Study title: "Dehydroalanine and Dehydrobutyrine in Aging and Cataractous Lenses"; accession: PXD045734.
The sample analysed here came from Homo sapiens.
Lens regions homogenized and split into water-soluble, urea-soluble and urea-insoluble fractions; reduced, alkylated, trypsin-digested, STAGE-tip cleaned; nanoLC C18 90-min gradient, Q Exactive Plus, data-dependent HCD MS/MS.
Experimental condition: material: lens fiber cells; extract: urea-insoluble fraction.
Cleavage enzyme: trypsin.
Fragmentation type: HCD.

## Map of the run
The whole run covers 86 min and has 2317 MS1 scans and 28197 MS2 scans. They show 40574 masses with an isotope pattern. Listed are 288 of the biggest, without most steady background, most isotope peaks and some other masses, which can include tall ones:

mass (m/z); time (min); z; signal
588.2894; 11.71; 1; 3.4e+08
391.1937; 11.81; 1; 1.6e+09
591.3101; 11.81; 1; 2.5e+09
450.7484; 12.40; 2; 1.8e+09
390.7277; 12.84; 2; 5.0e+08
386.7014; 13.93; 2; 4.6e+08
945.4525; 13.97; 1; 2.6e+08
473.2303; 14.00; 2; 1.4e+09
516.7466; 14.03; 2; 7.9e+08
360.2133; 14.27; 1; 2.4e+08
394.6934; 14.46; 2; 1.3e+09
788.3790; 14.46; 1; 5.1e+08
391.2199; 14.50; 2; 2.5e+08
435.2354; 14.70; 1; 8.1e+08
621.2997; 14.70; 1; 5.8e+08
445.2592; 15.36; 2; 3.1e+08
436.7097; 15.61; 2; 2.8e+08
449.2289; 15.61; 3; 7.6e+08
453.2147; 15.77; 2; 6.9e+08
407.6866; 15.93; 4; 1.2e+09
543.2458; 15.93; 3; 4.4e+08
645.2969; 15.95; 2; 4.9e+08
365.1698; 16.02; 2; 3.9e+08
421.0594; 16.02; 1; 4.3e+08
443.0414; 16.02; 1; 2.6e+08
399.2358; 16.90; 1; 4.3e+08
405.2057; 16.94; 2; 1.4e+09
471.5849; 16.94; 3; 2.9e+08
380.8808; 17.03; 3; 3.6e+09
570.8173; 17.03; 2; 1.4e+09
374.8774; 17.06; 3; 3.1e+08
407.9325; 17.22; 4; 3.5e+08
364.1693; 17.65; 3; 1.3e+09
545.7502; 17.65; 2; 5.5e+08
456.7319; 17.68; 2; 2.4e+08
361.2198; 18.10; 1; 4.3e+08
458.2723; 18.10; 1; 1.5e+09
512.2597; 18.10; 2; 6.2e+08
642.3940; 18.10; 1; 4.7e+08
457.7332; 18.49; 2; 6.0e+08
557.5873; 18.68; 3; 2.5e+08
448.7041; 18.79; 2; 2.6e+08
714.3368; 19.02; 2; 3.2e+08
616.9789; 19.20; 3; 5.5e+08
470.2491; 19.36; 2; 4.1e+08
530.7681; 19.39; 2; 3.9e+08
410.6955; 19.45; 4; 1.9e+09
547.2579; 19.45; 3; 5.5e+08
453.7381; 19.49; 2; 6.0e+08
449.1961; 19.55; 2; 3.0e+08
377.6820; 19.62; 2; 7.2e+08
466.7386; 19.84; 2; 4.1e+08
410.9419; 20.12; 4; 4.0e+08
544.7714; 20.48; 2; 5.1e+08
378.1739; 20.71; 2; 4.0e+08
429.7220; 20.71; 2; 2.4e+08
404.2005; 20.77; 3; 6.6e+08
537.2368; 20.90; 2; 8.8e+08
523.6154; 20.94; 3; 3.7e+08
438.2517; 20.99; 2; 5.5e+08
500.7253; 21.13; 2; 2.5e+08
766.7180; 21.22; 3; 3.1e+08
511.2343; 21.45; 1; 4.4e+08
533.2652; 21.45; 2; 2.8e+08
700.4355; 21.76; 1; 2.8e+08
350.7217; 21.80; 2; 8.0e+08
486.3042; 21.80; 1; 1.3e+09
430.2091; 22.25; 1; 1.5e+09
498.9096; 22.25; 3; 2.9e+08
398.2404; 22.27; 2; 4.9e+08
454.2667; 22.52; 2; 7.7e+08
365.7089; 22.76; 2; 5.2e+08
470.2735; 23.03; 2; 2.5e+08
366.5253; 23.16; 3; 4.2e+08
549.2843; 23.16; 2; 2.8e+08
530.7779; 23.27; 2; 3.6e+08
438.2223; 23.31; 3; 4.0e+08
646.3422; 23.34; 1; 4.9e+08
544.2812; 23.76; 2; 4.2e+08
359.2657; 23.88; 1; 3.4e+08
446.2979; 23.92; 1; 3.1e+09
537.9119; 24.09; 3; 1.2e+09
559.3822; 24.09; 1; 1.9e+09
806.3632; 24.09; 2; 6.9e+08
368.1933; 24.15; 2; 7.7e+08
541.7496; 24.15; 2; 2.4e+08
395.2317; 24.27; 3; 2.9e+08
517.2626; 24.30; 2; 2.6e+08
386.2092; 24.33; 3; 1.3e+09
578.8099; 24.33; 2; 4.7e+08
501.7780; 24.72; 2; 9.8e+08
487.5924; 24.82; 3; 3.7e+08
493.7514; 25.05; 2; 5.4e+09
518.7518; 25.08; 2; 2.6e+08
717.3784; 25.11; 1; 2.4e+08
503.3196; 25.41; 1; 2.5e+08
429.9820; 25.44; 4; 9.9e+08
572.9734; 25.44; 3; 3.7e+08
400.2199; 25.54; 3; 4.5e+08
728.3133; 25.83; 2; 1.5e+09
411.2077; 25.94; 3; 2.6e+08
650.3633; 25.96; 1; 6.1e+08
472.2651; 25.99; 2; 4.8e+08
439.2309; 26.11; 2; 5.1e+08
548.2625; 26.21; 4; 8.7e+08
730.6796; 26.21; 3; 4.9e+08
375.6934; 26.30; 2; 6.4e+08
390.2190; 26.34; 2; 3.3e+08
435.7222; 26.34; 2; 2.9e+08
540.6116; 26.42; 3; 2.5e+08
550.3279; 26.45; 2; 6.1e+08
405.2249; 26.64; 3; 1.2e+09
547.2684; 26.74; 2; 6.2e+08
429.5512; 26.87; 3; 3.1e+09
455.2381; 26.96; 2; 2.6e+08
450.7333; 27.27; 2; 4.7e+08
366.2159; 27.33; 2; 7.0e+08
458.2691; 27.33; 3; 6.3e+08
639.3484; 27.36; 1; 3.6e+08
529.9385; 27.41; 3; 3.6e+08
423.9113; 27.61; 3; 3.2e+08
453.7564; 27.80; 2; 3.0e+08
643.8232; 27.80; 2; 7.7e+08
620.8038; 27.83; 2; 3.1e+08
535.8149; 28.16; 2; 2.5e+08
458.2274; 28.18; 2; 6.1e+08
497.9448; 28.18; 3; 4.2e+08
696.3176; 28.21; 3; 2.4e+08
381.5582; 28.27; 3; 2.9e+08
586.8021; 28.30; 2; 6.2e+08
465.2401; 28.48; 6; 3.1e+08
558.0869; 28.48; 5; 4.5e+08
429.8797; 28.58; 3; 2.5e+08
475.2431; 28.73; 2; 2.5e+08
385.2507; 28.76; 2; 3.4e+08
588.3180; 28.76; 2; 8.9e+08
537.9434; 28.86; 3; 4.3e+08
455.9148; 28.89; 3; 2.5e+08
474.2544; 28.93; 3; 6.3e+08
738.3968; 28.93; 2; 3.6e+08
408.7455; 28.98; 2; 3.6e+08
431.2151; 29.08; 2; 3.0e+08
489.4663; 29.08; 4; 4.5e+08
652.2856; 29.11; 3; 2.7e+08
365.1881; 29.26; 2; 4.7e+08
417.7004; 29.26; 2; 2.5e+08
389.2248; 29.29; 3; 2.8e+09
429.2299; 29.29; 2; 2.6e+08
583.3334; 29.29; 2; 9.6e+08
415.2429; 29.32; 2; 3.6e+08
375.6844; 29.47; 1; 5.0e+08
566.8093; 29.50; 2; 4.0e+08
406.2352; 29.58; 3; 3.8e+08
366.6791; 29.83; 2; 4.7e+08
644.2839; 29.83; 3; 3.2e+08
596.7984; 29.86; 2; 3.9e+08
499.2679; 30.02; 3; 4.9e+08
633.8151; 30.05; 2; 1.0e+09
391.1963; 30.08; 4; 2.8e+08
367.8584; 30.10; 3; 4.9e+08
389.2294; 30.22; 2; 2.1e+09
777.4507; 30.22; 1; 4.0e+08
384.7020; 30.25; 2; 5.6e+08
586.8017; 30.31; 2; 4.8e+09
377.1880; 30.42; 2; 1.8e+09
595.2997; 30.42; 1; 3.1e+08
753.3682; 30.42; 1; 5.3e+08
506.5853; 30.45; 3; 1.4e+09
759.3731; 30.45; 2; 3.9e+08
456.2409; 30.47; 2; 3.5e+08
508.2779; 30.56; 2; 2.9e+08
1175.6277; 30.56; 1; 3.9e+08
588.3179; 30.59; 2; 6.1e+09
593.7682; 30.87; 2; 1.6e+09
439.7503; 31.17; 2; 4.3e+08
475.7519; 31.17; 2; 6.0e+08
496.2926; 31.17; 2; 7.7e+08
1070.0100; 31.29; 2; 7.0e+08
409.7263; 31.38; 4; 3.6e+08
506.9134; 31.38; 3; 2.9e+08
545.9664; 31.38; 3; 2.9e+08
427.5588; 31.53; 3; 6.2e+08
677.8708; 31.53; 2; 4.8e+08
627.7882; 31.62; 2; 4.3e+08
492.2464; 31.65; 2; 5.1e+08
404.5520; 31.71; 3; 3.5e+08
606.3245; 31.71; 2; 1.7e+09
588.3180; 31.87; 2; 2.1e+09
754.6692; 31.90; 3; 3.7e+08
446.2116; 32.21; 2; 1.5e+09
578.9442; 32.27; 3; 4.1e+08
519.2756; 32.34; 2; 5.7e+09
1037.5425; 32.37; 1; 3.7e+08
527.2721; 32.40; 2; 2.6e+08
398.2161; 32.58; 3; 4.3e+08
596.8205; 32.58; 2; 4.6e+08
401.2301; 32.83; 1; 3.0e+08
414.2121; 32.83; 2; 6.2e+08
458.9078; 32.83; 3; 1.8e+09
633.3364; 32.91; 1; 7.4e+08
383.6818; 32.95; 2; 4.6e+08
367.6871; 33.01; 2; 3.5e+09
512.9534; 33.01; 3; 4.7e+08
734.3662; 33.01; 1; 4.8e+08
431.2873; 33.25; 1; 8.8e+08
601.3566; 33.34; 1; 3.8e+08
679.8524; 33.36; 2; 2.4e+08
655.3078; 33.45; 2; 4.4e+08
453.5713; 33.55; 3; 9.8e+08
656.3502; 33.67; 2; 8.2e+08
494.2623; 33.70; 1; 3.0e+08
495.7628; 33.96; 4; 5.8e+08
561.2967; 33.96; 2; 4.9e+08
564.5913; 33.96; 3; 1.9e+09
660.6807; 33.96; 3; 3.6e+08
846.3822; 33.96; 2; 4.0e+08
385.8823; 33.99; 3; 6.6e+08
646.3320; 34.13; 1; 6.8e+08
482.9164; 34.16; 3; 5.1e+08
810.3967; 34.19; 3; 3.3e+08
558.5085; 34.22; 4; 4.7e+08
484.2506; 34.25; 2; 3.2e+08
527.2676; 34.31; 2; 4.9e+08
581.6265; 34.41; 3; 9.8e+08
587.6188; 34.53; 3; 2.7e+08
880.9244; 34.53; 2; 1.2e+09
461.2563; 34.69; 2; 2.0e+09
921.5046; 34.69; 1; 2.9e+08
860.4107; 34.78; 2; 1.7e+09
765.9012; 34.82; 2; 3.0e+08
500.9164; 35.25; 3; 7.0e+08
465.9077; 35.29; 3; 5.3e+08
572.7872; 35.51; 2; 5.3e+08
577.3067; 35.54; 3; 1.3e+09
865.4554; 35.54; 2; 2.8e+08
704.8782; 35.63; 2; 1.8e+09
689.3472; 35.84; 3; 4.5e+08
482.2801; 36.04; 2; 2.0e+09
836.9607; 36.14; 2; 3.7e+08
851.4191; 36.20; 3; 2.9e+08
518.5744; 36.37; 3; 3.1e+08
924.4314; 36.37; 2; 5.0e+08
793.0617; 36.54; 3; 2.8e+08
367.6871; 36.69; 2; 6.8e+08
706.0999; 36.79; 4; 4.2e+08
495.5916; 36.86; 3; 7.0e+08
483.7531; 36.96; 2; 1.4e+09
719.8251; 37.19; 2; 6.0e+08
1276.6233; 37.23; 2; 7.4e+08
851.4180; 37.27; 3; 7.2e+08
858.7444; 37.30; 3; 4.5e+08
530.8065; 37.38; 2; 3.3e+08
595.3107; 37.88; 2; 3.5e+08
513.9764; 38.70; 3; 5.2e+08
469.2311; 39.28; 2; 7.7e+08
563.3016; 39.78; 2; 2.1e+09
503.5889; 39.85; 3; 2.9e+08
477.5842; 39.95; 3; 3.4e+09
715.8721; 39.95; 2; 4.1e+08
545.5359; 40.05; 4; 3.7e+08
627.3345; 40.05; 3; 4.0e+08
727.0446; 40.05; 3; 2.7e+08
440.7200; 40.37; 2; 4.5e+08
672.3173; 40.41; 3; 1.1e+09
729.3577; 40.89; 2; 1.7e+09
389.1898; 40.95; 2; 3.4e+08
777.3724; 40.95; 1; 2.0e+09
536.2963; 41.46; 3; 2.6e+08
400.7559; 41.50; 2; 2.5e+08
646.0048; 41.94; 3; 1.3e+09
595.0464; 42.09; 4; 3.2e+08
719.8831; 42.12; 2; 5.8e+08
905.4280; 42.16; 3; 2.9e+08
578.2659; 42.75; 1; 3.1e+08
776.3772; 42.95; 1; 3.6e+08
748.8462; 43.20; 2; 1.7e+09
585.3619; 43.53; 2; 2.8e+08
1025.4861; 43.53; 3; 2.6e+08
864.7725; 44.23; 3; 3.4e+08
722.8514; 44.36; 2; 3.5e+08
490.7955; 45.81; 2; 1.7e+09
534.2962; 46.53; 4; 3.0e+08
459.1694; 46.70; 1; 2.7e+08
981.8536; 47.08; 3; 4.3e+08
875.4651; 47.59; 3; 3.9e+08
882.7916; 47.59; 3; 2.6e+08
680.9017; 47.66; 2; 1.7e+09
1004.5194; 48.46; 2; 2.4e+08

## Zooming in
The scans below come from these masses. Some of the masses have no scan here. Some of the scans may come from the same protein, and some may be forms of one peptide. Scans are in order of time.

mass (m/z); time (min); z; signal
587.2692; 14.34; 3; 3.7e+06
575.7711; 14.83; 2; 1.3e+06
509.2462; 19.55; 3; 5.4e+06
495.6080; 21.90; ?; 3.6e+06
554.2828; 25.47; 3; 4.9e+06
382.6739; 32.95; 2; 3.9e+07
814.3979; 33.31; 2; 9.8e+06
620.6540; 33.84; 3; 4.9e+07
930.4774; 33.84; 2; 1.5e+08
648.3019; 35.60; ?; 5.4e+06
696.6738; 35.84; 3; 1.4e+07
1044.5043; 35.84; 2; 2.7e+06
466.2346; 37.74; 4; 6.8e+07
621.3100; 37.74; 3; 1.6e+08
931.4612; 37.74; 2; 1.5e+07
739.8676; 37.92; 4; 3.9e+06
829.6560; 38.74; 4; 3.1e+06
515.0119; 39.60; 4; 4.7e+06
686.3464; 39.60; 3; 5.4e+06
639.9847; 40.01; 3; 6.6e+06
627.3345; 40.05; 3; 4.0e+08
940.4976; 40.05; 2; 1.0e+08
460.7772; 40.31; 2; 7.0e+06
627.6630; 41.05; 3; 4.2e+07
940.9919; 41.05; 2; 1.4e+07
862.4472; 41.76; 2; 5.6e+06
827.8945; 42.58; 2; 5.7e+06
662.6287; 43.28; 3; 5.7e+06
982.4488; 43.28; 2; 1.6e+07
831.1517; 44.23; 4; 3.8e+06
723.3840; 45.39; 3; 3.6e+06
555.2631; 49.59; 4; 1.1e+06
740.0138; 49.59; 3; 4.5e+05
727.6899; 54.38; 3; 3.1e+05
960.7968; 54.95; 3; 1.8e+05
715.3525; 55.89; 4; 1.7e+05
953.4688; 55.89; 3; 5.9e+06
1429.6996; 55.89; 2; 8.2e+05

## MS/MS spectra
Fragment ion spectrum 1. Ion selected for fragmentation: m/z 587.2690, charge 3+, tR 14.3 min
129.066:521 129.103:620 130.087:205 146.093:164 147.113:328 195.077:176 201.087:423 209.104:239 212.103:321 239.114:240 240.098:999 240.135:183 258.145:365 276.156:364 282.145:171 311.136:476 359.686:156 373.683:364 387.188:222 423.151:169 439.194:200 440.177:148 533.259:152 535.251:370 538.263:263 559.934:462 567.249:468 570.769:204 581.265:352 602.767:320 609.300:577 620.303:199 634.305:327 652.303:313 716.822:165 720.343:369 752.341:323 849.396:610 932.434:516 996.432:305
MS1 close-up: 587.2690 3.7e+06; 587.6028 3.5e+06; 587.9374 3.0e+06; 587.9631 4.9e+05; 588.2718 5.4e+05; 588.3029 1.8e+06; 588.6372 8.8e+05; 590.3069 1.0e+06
Interpreted peaks: y1 +K (147.113); y2 +E (276.156); y4 +QE (533.259); y5 +T (634.305); y7 +SQ (849.396); y8 +M[Oxidation] (996.432); y9^2+ +H (567.249); y10^2+ +A (602.767); y11^2+ +V (652.303); y12^2+ +E (716.822); y13^2+ +A (752.341); y1-18 (129.103); y1-17 (130.087); y2-18 (258.145); y3-18 (387.188); y8-64 (932.434); y9-64^2+ (535.251); y10-64^2+ (570.769); y11-64^2+ (620.303); y13-64^2+ (720.343); b2-18 (239.114); b2-17 (240.098); b3-17 (311.136); b4-18 (439.194); b4-17 (440.177); b5-18 (538.263); b6-18 (609.300); b7-18^2+ (373.683); precursor-18^3+ (581.265); internal AE (201.087); internal AH (209.104)
Candidate: QQAEVAHM[Oxidation]SQTQEEK
Match confidence: confident

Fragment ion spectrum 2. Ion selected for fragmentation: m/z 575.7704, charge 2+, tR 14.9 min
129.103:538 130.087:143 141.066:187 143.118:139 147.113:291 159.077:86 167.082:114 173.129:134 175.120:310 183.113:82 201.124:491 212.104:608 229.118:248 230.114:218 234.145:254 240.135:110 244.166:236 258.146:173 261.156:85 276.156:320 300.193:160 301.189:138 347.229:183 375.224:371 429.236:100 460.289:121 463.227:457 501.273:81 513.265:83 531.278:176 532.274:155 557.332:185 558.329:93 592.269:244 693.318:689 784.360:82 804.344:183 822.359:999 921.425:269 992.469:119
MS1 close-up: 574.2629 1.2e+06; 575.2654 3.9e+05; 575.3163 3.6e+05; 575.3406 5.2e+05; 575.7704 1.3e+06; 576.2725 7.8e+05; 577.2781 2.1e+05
Interpreted peaks: y1 +R (175.120); y5 (463.227); y6 +E (592.269); y7 +T (693.318); y8 +E (822.359); y9 +V (921.425); y10 +A (992.469); b2 +GT (159.077); b3 +A (230.114); y8-18 (804.344); b2-18 (141.066); b3-18 (212.104); internal VE-28 (201.124); internal VE (229.118)
Candidate: GTAVETEGSGSR
Match confidence: confident

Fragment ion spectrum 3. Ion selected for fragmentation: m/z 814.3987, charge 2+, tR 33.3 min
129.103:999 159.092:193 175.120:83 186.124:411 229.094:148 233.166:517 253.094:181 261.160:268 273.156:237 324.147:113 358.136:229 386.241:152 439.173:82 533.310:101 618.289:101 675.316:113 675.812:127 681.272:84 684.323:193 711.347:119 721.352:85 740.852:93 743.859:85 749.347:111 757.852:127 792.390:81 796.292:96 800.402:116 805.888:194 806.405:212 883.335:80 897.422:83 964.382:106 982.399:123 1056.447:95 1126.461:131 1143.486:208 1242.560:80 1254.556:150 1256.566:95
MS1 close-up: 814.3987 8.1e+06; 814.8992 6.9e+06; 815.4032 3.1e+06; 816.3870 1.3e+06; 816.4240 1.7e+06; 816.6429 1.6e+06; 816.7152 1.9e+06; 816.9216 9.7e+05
Interpreted peaks: none
Candidate: not identified

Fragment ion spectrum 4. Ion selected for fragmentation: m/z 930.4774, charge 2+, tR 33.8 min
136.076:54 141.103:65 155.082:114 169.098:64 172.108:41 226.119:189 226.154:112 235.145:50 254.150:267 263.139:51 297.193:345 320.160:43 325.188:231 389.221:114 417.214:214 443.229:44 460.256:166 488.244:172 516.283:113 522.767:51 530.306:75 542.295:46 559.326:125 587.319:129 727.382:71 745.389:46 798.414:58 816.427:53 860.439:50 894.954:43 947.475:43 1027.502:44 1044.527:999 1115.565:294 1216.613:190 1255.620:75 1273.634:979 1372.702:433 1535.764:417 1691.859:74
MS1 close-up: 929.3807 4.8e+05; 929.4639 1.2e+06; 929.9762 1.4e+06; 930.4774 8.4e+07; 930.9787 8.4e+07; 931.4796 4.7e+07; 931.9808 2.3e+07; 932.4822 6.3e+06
Interpreted peaks: y6 (530.306); y9 +GC[Carbamidomethyl]I (860.439); y10 +S (947.475); y11 +P (1044.527); y11^2+ (522.767); y12 +A (1115.565); y13 +T (1216.613); y14 +G (1273.634); y15 +V (1372.702); y16 +Y (1535.764); y18 +GV (1691.859); y19^2+ +P (894.954); b2 +AP (169.098); b3 +G (226.119); b4 +V (325.188); b6 +YV (587.319); b8 +GT (745.389); b9 +A (816.427); y11-17 (1027.502); y14-18 (1255.620); b8-18 (727.382); b9-18 (798.414); a2 (141.103); a4 (297.193); a6 (559.326); internal PG (155.082); internal VY-28 (235.145); internal PGV (254.150); internal VY (263.139); internal GVY (320.160); internal PGVY (417.214); internal PGVYV (516.283); immonium Y (136.076)
Candidate: APGVYVGTAPSGC[Carbamidomethyl]IGGLGAR
Match confidence: confident

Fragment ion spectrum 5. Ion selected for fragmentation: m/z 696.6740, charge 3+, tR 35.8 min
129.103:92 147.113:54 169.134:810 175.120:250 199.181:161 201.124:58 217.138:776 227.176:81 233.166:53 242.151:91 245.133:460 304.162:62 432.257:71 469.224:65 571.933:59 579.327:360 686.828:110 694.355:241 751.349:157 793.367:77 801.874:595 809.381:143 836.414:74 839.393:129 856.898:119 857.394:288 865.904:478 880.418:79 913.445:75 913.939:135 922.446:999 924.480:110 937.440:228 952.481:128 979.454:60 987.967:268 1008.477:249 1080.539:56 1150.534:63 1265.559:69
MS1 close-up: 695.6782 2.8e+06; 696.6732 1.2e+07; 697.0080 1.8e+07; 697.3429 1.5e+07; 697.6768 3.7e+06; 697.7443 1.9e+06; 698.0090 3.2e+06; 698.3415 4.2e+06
Interpreted peaks: y1 +R (175.120); y2 +E (304.162); y3 +K (432.257); y4 +F (579.327); y5 +D (694.355); y6 +D (809.381); y7 +A (880.418); y8 +G (937.440); y8^2+ (469.224); y9 +A (1008.477); y13^2+ (751.349); y14^2+ +T (801.874); y15^2+ +Q (865.904); y16^2+ +L (922.446); y17^2+ +M (987.967); b2 +LM (245.133); b7 (839.393); b8 +I (952.481); b9 +Q (1080.539); y14-17^2+ (793.367); y15-18^2+ (856.898); y15-17^2+ (857.394); y16-18^2+ (913.445); y16-17^2+ (913.939); y17-17^2+ (979.454); a2 (217.138); a8 (924.480); internal LQ (242.151)
Candidate: LMLQTETIQAGADDFKER and a sodium ion in place of a proton (+21.982 Da), position not fixed by the fragments
Match confidence: probable

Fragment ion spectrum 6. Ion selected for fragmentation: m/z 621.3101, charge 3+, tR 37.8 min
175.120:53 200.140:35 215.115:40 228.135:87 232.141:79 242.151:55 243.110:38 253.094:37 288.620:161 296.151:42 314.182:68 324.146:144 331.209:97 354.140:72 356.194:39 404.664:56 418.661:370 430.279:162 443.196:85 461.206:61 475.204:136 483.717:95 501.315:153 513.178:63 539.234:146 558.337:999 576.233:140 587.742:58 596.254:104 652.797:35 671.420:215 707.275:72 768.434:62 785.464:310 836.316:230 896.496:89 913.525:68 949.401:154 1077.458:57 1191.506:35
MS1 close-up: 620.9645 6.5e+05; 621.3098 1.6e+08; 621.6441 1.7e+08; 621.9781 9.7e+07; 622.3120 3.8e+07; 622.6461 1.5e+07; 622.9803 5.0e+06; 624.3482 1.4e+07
Interpreted peaks: y1 +R (175.120); y2 +G (232.141); y3 +V (331.209); y4 +V (430.279); y5 +A (501.315); y6 +G (558.337); y7 +L (671.420); y8 +N (785.464); y9 +Q (913.525); b2 +HW (324.146); b3 +H (461.206); b4 +D (576.233); b4^2+ (288.620); b5 +M (707.275); b5^2+ (354.140); b6 +E (836.316); b6^2+ (418.661); b7 +L (949.401); b7^2+ (475.204); b8 +Q (1077.458); b8^2+ (539.234); b9 +N (1191.506); b9^2+ (596.254); b10^2+ +L (652.797); y2-17 (215.115); y3-17 (314.182); y8-17 (768.434); y9-17 (896.496); b3-18 (443.196); b9-17^2+ (587.742); a2 (296.151); internal NL-28 (200.140); internal NL (228.135); internal LQ (242.151); internal QN (243.110); internal HD (253.094); internal LQN (356.194); internal HDME (513.178)
Candidate: HWHDMELQNLGAVVGR
Match confidence: confident

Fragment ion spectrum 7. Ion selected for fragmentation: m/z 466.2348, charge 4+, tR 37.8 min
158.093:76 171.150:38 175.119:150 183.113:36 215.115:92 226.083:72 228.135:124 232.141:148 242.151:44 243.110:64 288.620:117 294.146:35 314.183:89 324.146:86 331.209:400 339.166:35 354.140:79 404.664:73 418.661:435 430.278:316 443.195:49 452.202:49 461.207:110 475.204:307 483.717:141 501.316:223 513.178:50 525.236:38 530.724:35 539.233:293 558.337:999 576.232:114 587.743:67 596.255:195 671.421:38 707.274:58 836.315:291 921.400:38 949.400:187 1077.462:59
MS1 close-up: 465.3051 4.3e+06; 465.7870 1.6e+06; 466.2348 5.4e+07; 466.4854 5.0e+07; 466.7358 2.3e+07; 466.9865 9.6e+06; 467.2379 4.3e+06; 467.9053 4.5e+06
Same neutral mass as scan 6, at another charge and at about the same time. Recurring here: that scan's b9^2+, y1, y2, y3, y4, y5, y6 and y7.
Interpreted peaks: y1 +R (175.119); y2 +G (232.141); y3 +V (331.209); y4 +V (430.278); y5 +A (501.316); y6 +G (558.337); y7 +L (671.421); b2 +HW (324.146); b3 +H (461.207); b4 +D (576.232); b4^2+ (288.620); b5 +M (707.274); b5^2+ (354.140); b6 +E (836.315); b6^2+ (418.661); b7 +L (949.400); b7^2+ (475.204); b8 +Q (1077.462); b8^2+ (539.233); b9^2+ +N (596.255); y1-17 (158.093); y2-17 (215.115); y3-17 (314.183); b3-18 (443.195); b8-17^2+ (530.724); b9-17^2+ (587.743); a7 (921.400); internal NL (228.135); internal LQ (242.151); internal QN (243.110); internal HDME (513.178)
Candidate: HWHDMELQNLGAVVGR
Match confidence: confident

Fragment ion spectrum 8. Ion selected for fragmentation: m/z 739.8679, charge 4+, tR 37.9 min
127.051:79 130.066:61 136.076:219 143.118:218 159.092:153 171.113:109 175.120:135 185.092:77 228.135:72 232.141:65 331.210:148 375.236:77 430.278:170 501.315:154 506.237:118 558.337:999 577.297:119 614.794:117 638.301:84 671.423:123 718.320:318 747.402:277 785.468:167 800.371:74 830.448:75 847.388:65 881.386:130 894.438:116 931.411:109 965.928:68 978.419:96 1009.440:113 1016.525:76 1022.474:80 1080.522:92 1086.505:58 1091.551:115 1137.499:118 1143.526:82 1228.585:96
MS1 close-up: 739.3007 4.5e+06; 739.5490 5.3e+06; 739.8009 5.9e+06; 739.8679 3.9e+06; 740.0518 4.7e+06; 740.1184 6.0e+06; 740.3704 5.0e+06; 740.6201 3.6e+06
Against scan 7, this peptide measures about 1094.53 Da heavier. Shared peaks include that scan's y1, y2, y3, y4, y5, y6 and y7. Moved by the same mass, divided by the ion's charge: scan 7's b6^2+ to 965.928 (b16^2+ here), b7^2+ to 1022.474 (b17^2+ here), b8^2+ to 1086.505 (b18^2+ here), b9^2+ to 1143.526 (b19^2+ here).
Interpreted peaks: y1 +R (175.120); y2 +G (232.141); y3 +V (331.210); y4 +V (430.278); y5 +A (501.315); y6 +G (558.337); y7 +L (671.423); y8 +N (785.468); b2 +GL (171.113); b16^2+ (965.928); b17^2+ +L (1022.474); b18^2+ +Q (1086.505); b19^2+ +N (1143.526); b21^2+ +LG (1228.585); a2 (143.118); internal NL (228.135); immonium W (159.092)
Candidate: GLENTLHDAKHWHDM[Oxidation]ELQNLGAVVGR
Match confidence: probable

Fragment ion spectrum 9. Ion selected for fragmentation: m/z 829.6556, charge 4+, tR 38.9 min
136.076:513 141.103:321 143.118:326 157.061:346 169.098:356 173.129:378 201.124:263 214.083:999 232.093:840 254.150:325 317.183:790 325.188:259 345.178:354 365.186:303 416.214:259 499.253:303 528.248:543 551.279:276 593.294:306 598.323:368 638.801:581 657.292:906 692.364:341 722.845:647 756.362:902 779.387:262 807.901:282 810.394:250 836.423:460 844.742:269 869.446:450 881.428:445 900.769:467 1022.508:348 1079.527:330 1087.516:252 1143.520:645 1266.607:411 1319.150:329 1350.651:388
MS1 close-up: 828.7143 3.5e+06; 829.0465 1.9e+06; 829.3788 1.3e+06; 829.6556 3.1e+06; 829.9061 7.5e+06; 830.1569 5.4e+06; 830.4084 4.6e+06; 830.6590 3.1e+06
Interpreted peaks: y3 +M[Oxidation]AK (365.186); y4 +Y (528.248); y5 +E (657.292); y6 +V (756.362); y7 +L (869.446); y10 +GGC[Carbamidomethyl] (1143.520); y23^2+ (1266.607); y23^3+ (844.742); y25^2+ +PA (1350.651); y25^3+ (900.769); y31^4+ (807.901); b3 +SSG (232.093); b4 +L (345.178); b5 +A (416.214); y2-17 (201.124); y5-64 (593.294); y6-64 (692.364); y10-64 (1079.527); b2-18 (157.061); b3-18 (214.083); b6-18 (499.253); b7-18 (598.323); a4 (317.183); internal PA-28 (141.103); internal PA (169.098); immonium Y (136.076)
Candidate: SSGLATVPAPGLERDHGAVEDLGGC[Carbamidomethyl]LVEYM[Oxidation]AK
Match confidence: probable

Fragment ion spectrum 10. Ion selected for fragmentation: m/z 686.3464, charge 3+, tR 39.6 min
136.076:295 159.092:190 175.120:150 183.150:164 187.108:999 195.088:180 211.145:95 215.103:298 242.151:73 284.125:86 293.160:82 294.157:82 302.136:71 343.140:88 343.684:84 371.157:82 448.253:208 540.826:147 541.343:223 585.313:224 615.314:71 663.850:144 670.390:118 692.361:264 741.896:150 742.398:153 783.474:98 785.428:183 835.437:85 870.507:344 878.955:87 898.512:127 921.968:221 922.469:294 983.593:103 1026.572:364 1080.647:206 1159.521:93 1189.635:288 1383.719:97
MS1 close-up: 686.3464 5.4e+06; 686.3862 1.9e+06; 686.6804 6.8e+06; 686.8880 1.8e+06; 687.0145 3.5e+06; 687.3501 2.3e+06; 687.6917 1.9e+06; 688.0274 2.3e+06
Interpreted peaks: y1 +R (175.120); y4 +SSV (448.253); y5 +H (585.313); y5^2+ (293.160); y6^2+ +T (343.684); y7 +V (785.428); y8 +L (898.512); y10 +GA (1026.572); y11 +Y (1189.635); y12^2+ +H (663.850); y13 +G (1383.719); y13^2+ (692.361); y14^2+ +V (741.896); y17^2+ +SSW (921.968); b2 +DV (215.103); b3 +S (302.136); b11 (1159.521); b3-18 (284.125); b4-18 (371.157); a2 (187.108); internal GH (195.088); internal GAL (242.151); internal VGH (294.157); immonium Y (136.076); immonium W (159.092); y14^2+ iso1 (742.398); y17^2+ iso1 (922.469)
Candidate: DVSSWVGHYGALVTHSSVR
Match confidence: confident

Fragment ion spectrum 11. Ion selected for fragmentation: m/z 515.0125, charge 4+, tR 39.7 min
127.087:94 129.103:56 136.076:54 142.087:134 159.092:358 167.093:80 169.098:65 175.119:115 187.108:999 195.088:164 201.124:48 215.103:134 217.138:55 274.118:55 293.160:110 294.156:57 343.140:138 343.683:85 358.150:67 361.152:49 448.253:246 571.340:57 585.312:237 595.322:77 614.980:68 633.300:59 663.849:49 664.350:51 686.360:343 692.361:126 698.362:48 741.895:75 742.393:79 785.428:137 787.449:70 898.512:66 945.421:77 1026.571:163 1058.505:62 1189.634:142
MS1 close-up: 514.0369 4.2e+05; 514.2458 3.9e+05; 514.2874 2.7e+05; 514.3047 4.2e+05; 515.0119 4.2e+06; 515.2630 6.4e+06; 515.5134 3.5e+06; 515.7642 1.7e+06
The same neutral mass as scan 10, in a different charge state and at about the same time. Recurring here: that scan's y6^2+, y7, y8, y10, y11, y12^2+, y13^2+ and y14^2+.
Interpreted peaks: y1 +R (175.119); y4 +SSV (448.253); y5 +H (585.312); y5^2+ (293.160); y6 +T (686.360); y6^2+ (343.683); y7 +V (785.428); y8 +L (898.512); y10 +GA (1026.571); y11 +Y (1189.634); y11^2+ (595.322); y12^2+ +H (663.849); y13^2+ +G (692.361); y14^2+ +V (741.895); y17^3+ +SSW (614.980); b2 +DV (215.103); a2 (187.108); internal GH-28 (167.093); internal GH (195.088); internal VT (201.124); internal SW (274.118); internal VGH (294.156); internal SSW-18 (343.140); internal GHY (358.150); internal SSW (361.152); immonium Y (136.076); immonium W (159.092); y12^2+ iso1 (664.350); y14^2+ iso1 (742.393)
Candidate: DVSSWVGHYGALVTHSSVR
Match confidence: confident

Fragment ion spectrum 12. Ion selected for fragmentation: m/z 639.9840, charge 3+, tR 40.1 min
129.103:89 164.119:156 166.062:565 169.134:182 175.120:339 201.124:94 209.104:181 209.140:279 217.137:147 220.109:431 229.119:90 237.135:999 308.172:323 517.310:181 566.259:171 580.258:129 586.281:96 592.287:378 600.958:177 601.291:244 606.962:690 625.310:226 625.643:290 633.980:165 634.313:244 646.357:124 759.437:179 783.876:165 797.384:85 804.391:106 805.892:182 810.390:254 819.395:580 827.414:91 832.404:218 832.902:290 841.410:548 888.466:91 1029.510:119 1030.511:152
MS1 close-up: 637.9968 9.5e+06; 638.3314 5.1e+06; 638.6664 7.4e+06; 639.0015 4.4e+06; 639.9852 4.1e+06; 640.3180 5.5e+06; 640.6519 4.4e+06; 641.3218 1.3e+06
Interpreted peaks: y1 +R (175.120); y4 +TQL (517.310); y5 +E (646.357); y6 +L (759.437); y13^2+ (805.892); y14^2+ +A (841.410); y15^3+ +H (606.962); b2 +VH (237.135); b3 +A (308.172); b10^2+ (580.258); y13-17^2+ (797.384); y14-18^2+ (832.404); y14-17^2+ (832.902); a2 (209.140); precursor-18^3+ (633.980); precursor-17^3+ (634.313); internal HA (209.104)
Candidate: VHALEQVSQELETQLR + a calcium ion in place of two protons (+37.947 Da) (site open)
Match confidence: possible

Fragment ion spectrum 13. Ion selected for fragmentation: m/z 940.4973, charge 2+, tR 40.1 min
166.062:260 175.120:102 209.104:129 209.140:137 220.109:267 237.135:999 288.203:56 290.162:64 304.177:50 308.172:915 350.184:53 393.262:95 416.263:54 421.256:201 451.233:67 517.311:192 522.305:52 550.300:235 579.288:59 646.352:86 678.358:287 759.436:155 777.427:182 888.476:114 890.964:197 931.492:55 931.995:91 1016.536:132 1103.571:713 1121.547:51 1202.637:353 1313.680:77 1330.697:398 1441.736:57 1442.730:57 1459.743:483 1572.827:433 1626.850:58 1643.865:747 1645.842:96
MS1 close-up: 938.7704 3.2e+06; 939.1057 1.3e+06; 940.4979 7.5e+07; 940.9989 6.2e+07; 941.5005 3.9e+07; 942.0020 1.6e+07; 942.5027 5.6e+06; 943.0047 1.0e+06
Interpreted peaks: y1 +R (175.120); y2 +L (288.203); y3 +Q (416.263); y4 +T (517.311); y5 +E (646.352); y6 +L (759.436); y7 +E (888.476); y8 +Q (1016.536); y9 +S (1103.571); y10 +V (1202.637); y11 +Q (1330.697); y12 +E (1459.743); y13 +L (1572.827); y14 +A (1643.865); y15^2+ +H (890.964); b2 +VH (237.135); b3 +A (308.172); b4 +L (421.256); b5 +E (550.300); b6 +Q (678.358); b7 +V (777.427); y11-17 (1313.680); y12-18 (1441.736); y14-17 (1626.850); b3-18 (290.162); a2 (209.140); a4 (393.262); a5 (522.305); precursor-18^2+ (931.492); internal HA (209.104); internal HALE (451.233); precursor-18^2+ iso1 (931.995); y12-18 iso1 (1442.730)
Candidate: VHALEQVSQELETQLR
Match confidence: confident

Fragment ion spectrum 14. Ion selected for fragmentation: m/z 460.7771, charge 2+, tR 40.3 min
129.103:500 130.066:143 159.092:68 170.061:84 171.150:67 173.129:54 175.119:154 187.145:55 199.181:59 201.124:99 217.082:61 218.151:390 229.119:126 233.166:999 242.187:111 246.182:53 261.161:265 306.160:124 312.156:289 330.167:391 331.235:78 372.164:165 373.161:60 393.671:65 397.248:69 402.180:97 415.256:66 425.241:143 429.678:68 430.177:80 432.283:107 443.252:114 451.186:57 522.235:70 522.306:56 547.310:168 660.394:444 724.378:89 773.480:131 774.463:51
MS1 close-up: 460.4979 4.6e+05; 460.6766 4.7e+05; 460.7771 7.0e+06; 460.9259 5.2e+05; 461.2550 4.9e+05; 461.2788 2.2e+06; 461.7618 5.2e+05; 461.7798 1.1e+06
Interpreted peaks: y2 +KA (218.151); y3 +L (331.235); y4 +T (432.283); y5 +D (547.310); y6 +L (660.394); y7 +L (773.480); b2 +FL (261.161); y2-17 (201.124); y4-17 (415.256); a2 (233.166); internal DT (217.082); internal LD (229.119); internal LK (242.187); internal LDT-18 (312.156); internal LDT (330.167); internal LLDT (443.252)
Candidate: FLLDTLKA
Match confidence: confident

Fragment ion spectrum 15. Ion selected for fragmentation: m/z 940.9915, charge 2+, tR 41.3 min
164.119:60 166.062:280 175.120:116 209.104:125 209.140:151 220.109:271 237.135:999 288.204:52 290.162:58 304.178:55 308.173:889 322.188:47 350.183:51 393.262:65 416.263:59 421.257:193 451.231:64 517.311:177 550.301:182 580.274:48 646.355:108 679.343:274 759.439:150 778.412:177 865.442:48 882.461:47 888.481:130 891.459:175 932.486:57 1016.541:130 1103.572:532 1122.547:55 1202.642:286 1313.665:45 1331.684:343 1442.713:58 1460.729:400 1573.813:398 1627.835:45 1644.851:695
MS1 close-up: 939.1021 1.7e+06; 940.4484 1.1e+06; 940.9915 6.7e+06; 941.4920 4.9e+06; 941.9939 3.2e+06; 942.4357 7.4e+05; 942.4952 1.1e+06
Compared with scan 13, this peptide measures about 0.99 Da heavier. The peaks in common include that scan's y3, y4, y5, y6, y7, y8, y9 and y10. Shifted by that mass: that scan's b6 to 679.343, b7 to 778.412, y11 to 1331.684, y12 to 1460.729, y13 to 1573.813.
Interpreted peaks: y1 +R (175.120); y2 +L (288.204); y3 +Q (416.263); y4 +T (517.311); y5 +E (646.355); y6 +L (759.439); y7 +E (888.481); y8 +Q (1016.541); y9 +S (1103.572); y10 +V (1202.642); y11 +Q[Deamidated] (1331.684); y12 +E (1460.729); y13 +L (1573.813); y14 +A (1644.851); y15^2+ +H (891.459); b2 +VH (237.135); b3 +A (308.173); b4 +L (421.257); b5 +E (550.301); b6 +Q[Deamidated] (679.343); b7 +V (778.412); b8 +S (865.442); b10 +QE (1122.547); y11-18 (1313.665); y12-18 (1442.713); y14-17 (1627.835); y15-18^2+ (882.461); b3-18 (290.162); a2 (209.140); a4 (393.262); precursor-17^2+ (932.486); internal HA (209.104); internal HAL (322.188); internal HALE (451.231)
Candidate: VHALEQ[Deamidated]VSQELETQLR
Match confidence: confident

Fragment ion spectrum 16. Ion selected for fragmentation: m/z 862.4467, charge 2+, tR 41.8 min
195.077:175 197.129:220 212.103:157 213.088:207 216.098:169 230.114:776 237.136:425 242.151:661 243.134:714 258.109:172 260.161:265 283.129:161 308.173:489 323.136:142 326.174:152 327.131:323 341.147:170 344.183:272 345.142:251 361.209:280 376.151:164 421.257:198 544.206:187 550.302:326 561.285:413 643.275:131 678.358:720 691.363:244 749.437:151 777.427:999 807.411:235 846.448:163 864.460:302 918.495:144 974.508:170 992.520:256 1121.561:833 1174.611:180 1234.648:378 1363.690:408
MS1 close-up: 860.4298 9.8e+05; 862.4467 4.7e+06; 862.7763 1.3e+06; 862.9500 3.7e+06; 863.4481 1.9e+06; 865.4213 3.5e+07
Against scan 13, this peptide measures about 156.10 Da lighter. Recurring here: that scan's b2, b3, b4, b5, b6 and b7. Shifted by that mass: that scan's y3 to 260.161 (y2 here), y4 to 361.209 (y3 here).
Interpreted peaks: y2 +QL (260.161); y3 +T (361.209); b2 +VH (237.136); b3 +A (308.173); b4 +L (421.257); b5 +E (550.302); b6 +Q (678.358); b7 +V (777.427); b8 +S (864.460); b9 +Q (992.520); b10 +E (1121.561); b10^2+ (561.285); b11 +L (1234.648); b12 +E (1363.690); y2-18 (242.151); y2-17 (243.134); y3-17 (344.183); b8-18 (846.448); b9-18 (974.508); a7 (749.437); internal TQ-18 (212.103); internal SQ (216.098); internal TQ (230.114); internal EQ (258.109); internal SQE-18 (327.131); internal SQE (345.142)
Candidate: VHALEQVSQELETQL
Match confidence: confident

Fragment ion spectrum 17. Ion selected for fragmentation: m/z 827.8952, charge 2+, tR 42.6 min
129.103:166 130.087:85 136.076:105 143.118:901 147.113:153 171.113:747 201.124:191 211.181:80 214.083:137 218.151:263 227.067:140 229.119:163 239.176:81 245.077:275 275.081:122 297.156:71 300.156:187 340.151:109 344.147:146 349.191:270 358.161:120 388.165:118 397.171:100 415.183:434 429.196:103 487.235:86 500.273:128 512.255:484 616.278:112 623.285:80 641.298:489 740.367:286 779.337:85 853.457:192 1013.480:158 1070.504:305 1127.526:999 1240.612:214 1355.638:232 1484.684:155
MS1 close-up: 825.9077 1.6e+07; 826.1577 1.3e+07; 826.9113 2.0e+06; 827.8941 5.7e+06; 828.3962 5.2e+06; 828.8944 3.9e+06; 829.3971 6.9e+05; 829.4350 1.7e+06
Interpreted peaks: y1 +K (147.113); y2 +A (218.151); y3 +M (349.191); y4 +Y (512.255); y5 +E (641.298); y6 +V (740.367); y7 +L (853.457); y8 +C[Carbamidomethyl] (1013.480); y9 +G (1070.504); y10 +G (1127.526); y11 +L (1240.612); y12 +D (1355.638); y13 +E (1484.684); b2 +AV (171.113); b3 +E (300.156); b4 +D (415.183); y1-18 (129.103); y1-17 (130.087); y2-17 (201.124); y5-18 (623.285); b4-18 (397.171); a2 (143.118); internal ED-18 (227.067); internal VE (229.119); internal ED (245.077); internal GGC[Carbamidomethyl] (275.081); internal EDL-18 (340.151); internal VED (344.147); internal EDL (358.161); internal LGGC[Carbamidomethyl] (388.165); immonium Y (136.076)
Candidate: AVEDLGGC[Carbamidomethyl]LVEYMAK
Match confidence: confident

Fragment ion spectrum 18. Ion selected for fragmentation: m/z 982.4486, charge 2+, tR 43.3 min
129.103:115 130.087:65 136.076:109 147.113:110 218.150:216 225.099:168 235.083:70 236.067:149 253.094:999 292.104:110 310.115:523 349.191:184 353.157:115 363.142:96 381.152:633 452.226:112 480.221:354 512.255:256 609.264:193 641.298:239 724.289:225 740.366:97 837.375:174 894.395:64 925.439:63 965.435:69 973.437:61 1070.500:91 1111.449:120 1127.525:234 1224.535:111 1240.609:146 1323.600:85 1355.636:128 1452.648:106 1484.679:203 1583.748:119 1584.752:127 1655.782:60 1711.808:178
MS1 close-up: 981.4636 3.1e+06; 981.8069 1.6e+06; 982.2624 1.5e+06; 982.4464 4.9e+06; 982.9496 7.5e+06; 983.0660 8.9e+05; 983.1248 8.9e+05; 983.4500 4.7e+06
Against scan 17, the neutral mass is about 309.11 Da heavier. The peaks in common include that scan's y4, y5, y6, y9, y10, y11, y12 and y13. Moved by the same mass: that scan's b2 to 480.221 (b5 here), b3 to 609.264 (b6 here), b4 to 724.289 (b7 here).
Interpreted peaks: y1 +K (147.113); y2 +A (218.150); y3 +M (349.191); y4 +Y (512.255); y5 +E (641.298); y6 +V (740.366); y9 +GC[Carbamidomethyl]L (1070.500); y10 +G (1127.525); y11 +L (1240.609); y12 +D (1355.636); y13 +E (1484.679); y14 +V (1583.748); y16 +GA (1711.808); b2 +DH (253.094); b3 +G (310.115); b4 +A (381.152); b5 +V (480.221); b6 +E (609.264); b7 +D (724.289); b8 +L (837.375); b9 +G (894.395); b11 +GC[Carbamidomethyl] (1111.449); b12 +L (1224.535); b13 +V (1323.600); b14 +E (1452.648); y1-18 (129.103); y1-17 (130.087); b2-18 (235.083); b3-18 (292.104); b4-18 (363.142); a2 (225.099); a4 (353.157); a5 (452.226); precursor-18^2+ (973.437); immonium Y (136.076); y14 iso1 (1584.752)
Candidate: DHGAVEDLGGC[Carbamidomethyl]LVEYMAK
Match confidence: confident

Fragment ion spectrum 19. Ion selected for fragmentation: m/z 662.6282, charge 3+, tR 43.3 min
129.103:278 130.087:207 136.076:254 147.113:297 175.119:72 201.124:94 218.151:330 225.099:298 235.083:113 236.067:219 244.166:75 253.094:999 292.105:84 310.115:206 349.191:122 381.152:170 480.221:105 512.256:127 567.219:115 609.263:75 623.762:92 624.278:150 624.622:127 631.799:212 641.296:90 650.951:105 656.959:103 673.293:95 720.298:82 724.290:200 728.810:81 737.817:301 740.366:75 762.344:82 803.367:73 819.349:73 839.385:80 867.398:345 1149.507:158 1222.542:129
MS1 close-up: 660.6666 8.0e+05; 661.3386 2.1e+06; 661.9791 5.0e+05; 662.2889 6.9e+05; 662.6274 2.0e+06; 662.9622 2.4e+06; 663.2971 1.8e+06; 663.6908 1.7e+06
Interpreted peaks: none
Candidate: not identified

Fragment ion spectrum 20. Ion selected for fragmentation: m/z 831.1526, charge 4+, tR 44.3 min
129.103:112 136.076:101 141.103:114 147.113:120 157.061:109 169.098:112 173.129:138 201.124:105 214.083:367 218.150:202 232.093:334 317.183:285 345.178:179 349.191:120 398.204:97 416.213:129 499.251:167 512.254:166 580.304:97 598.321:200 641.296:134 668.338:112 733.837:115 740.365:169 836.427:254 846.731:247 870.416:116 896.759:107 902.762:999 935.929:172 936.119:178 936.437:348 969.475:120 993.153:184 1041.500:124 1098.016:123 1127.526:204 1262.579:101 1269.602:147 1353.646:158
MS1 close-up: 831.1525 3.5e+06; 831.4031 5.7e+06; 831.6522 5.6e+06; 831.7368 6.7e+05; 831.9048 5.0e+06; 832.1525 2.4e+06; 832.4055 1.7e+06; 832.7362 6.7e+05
Interpreted peaks: y1 +K (147.113); y2 +A (218.150); y3 +M (349.191); y4 +Y (512.254); y5 +E (641.296); y6 +V (740.365); y10 (1127.526); y17^2+ (935.929); y23^2+ (1269.602); y23^3+ (846.731); y24^3+ +A (870.416); y25^2+ +P (1353.646); y25^3+ (902.762); y27^3+ +TV (969.475); y28^3+ +A (993.153); b3 +SSG (232.093); b4 +L (345.178); b5 +A (416.213); b21^2+ (1041.500); y1-18 (129.103); y2-17 (201.124); y7-17 (836.427); b2-18 (157.061); b3-18 (214.083); b5-18 (398.204); b6-18 (499.251); b7-18 (598.321); a4 (317.183); internal PA-28 (141.103); internal PA (169.098); internal PGLERD (668.338); immonium Y (136.076); y17^2+ iso1 (936.437)
Candidate: SSGLATVPAPGLERDHGAVEDLGGC[Carbamidomethyl]LVEYMAK, carrying a sodium ion in place of a proton (+21.982 Da) at an undetermined site
Match confidence: possible

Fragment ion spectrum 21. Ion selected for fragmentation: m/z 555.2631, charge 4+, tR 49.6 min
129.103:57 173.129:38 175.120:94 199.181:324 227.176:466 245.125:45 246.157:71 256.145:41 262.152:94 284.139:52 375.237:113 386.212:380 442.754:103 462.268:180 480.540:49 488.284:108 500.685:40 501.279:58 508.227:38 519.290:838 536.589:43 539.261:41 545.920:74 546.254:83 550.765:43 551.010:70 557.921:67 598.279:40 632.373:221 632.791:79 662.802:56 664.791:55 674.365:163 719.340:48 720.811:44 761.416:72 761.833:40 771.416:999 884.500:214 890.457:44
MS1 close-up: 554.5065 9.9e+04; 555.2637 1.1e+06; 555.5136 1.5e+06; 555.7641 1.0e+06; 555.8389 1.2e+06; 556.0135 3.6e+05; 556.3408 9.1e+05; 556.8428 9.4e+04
Interpreted peaks: y1 +R (175.120); y2 +S (262.152); y3 +L (375.237); y4 +S (462.268); y5 +G (519.290); y6 +L (632.373); y7 +E (761.416); y8 +E (890.457); y12^2+ (674.365); b11^2+ (664.791); y2-17 (245.125); y5-18 (501.279); precursor-64^4+ (539.261); precursor-18^4+ (550.765); precursor-17^4+ (551.010)
Candidate: M[Oxidation]DLESQIESLKEELGSLSR and a calcium ion in place of two protons (+37.947 Da), position not fixed by the fragments
Match confidence: probable

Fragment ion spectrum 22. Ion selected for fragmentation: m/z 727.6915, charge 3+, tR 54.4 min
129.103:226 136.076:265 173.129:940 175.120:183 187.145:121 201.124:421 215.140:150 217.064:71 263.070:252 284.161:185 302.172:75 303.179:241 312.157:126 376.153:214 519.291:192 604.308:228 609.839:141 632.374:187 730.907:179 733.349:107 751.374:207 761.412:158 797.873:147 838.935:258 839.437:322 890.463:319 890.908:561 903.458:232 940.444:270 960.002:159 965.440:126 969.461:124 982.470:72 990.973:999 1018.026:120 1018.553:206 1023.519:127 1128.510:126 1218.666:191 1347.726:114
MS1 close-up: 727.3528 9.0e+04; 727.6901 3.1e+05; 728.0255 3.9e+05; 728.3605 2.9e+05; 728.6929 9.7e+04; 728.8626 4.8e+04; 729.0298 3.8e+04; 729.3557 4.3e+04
Compared with scan 21, this peptide measures about 36.97 Da lighter. The peaks in common include scan 21's y1, y5, y6, y7 and y8.
Interpreted peaks: y1 +R (175.120); y5 (519.291); y6 +L (632.374); y7 +E (761.412); y8 +E (890.463); y9 +K (1018.553); y11 +SL (1218.666); y11^2+ (609.839); y12 +E (1347.726); y13^2+ +I (730.907); y15^2+ +SQ[Deamidated] (838.935); y16^2+ +E (903.458); y17^2+ +L (960.002); b2 +M[Oxidation]D (263.070); b3 +L (376.153); b3-64 (312.157); y15^2+ iso1 (839.437)
Candidate: M[Oxidation]DLESQ[Deamidated]IESLKEELGSLSR
Match confidence: probable

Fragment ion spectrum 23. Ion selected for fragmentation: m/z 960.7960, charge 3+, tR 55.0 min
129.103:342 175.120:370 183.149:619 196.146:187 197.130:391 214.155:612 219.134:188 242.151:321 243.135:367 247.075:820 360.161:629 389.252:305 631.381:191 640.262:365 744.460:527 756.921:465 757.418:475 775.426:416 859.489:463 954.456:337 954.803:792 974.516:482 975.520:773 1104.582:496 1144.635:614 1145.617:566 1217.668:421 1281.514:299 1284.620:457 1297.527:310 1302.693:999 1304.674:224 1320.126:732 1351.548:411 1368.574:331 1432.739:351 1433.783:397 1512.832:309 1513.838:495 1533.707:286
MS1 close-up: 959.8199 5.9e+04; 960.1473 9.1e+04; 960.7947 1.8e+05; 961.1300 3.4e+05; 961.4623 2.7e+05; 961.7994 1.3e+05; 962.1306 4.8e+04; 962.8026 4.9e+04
Interpreted peaks: y1 +R (175.120); y3 +TI (389.252); y5 +LE (631.381); y6 +I (744.460); y7 +D (859.489); y8 +D (974.516); y10 +GL (1144.635); y12 +GT (1302.693); y14 +PI (1512.832); y14^2+ (756.921); y23^2+ (1284.620); y24^2+ +A (1320.126); b2 +QL (242.151); b11 (1297.527); b12 +A (1368.574); b12-17 (1351.548); a2 (214.155); precursor-18^3+ (954.803); internal EL (243.135); internal MD (247.075); y14^2+ iso1 (757.418); y14 iso1 (1513.838)
Candidate: QLAGC[Carbamidomethyl]ELEQMDAPIGTGLDDILETIR plus a sodium ion in place of a proton (+21.982 Da), site not determined
Match confidence: possible

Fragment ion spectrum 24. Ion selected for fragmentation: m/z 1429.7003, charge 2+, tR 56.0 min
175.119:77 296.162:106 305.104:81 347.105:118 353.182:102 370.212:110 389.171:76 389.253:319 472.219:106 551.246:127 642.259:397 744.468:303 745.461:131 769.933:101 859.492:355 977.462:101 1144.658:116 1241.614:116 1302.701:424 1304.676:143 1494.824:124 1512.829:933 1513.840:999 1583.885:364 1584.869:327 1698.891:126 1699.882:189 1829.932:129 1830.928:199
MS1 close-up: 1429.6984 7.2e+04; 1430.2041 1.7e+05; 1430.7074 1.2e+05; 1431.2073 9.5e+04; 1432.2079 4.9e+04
Interpreted peaks: y1 +R (175.119); y3 +TI (389.253); y6 +ILE (744.468); y7 +D (859.492); y12 (1302.701); y14 +PI (1512.829); y15 +A (1583.885); y16 +D (1698.891); y17 +M (1829.932); b4 (370.212); y14-18 (1494.824); b3-17 (296.162); b4-17 (353.182); b6-17 (642.259); internal GC[Carbamidomethyl]E (347.105); y14 iso1 (1513.840); y16 iso1 (1699.882); y17 iso1 (1830.928)
Candidate: QLAGC[Carbamidomethyl]ELEQMDAPIGTGLDDILETIR
Match confidence: probable

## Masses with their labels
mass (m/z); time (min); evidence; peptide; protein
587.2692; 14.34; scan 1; QQAEVAHM[Oxidation]SQTQEEK; BFSP2
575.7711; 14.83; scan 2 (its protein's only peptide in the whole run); GTAVETEGSGSR; SLC2A12 (rests on one peptide)
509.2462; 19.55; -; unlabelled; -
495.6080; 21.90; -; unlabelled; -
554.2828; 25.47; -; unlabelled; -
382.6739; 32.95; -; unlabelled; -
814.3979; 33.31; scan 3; unlabelled; -
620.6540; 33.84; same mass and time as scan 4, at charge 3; APGVYVGTAPSGC[Carbamidomethyl]IGGLGAR; BFSP2
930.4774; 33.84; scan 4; APGVYVGTAPSGC[Carbamidomethyl]IGGLGAR; BFSP2
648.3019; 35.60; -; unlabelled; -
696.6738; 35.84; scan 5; LMLQTETIQAGADDFKER + a sodium ion in place of a proton (+21.982 Da) (site open); BFSP2
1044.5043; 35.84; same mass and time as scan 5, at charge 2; LMLQTETIQAGADDFKER with a sodium ion in place of a proton (+21.982 Da); the site is not settled; BFSP2
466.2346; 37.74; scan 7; HWHDMELQNLGAVVGR; BFSP2
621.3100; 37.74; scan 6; HWHDMELQNLGAVVGR; BFSP2
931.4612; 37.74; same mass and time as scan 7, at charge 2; HWHDMELQNLGAVVGR; BFSP2
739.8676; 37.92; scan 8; GLENTLHDAKHWHDM[Oxidation]ELQNLGAVVGR; BFSP2
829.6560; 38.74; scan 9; SSGLATVPAPGLERDHGAVEDLGGC[Carbamidomethyl]LVEYM[Oxidation]AK; BFSP2
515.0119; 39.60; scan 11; DVSSWVGHYGALVTHSSVR; FBXO17
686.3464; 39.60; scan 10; DVSSWVGHYGALVTHSSVR; FBXO17
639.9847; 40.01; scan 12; VHALEQVSQELETQLR with a calcium ion in place of two protons (+37.947 Da); the site is not settled (only a guess); BFSP2, if the peptide is right
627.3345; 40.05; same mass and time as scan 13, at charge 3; VHALEQVSQELETQLR; BFSP2
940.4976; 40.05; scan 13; VHALEQVSQELETQLR; BFSP2
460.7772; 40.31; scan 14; FLLDTLKA; EPHX2
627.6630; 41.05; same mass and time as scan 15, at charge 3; VHALEQ[Deamidated]VSQELETQLR; BFSP2
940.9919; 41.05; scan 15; VHALEQ[Deamidated]VSQELETQLR; BFSP2
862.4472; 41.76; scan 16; VHALEQVSQELETQL; BFSP2
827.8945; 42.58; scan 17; AVEDLGGC[Carbamidomethyl]LVEYMAK; BFSP2
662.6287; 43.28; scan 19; unlabelled; -
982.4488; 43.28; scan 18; DHGAVEDLGGC[Carbamidomethyl]LVEYMAK; BFSP2
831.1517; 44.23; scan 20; SSGLATVPAPGLERDHGAVEDLGGC[Carbamidomethyl]LVEYMAK and a sodium ion in place of a proton (+21.982 Da), position not fixed by the fragments (only a guess); BFSP2, if the peptide is right
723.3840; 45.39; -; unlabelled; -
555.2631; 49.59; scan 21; M[Oxidation]DLESQIESLKEELGSLSR with a calcium ion in place of two protons (+37.947 Da) (unlocalised); BFSP2
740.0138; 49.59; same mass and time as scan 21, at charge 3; M[Oxidation]DLESQIESLKEELGSLSR plus a calcium ion in place of two protons (+37.947 Da), site not determined; BFSP2
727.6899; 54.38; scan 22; M[Oxidation]DLESQ[Deamidated]IESLKEELGSLSR; BFSP2
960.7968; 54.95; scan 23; QLAGC[Carbamidomethyl]ELEQMDAPIGTGLDDILETIR plus a sodium ion in place of a proton (+21.982 Da), site not determined (only a guess); BFSP2, if the peptide is right
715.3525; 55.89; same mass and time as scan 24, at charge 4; QLAGC[Carbamidomethyl]ELEQMDAPIGTGLDDILETIR; BFSP2
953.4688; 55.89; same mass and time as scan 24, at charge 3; QLAGC[Carbamidomethyl]ELEQMDAPIGTGLDDILETIR; BFSP2
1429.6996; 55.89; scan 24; QLAGC[Carbamidomethyl]ELEQMDAPIGTGLDDILETIR; BFSP2

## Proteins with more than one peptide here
- Scans 1, 4, 5, 6, 7, 8, 9, 13, 15, 16, 17, 18, 21, 22 and 24: 12 peptides of Phakinin (BFSP2, Q13515). These scans cover residues 53-72, 90-137, 174-191, 221-239, 251-276, 298-312 and 344-369 of its 415 residues. Scans 12, 20 and 23 may belong here too.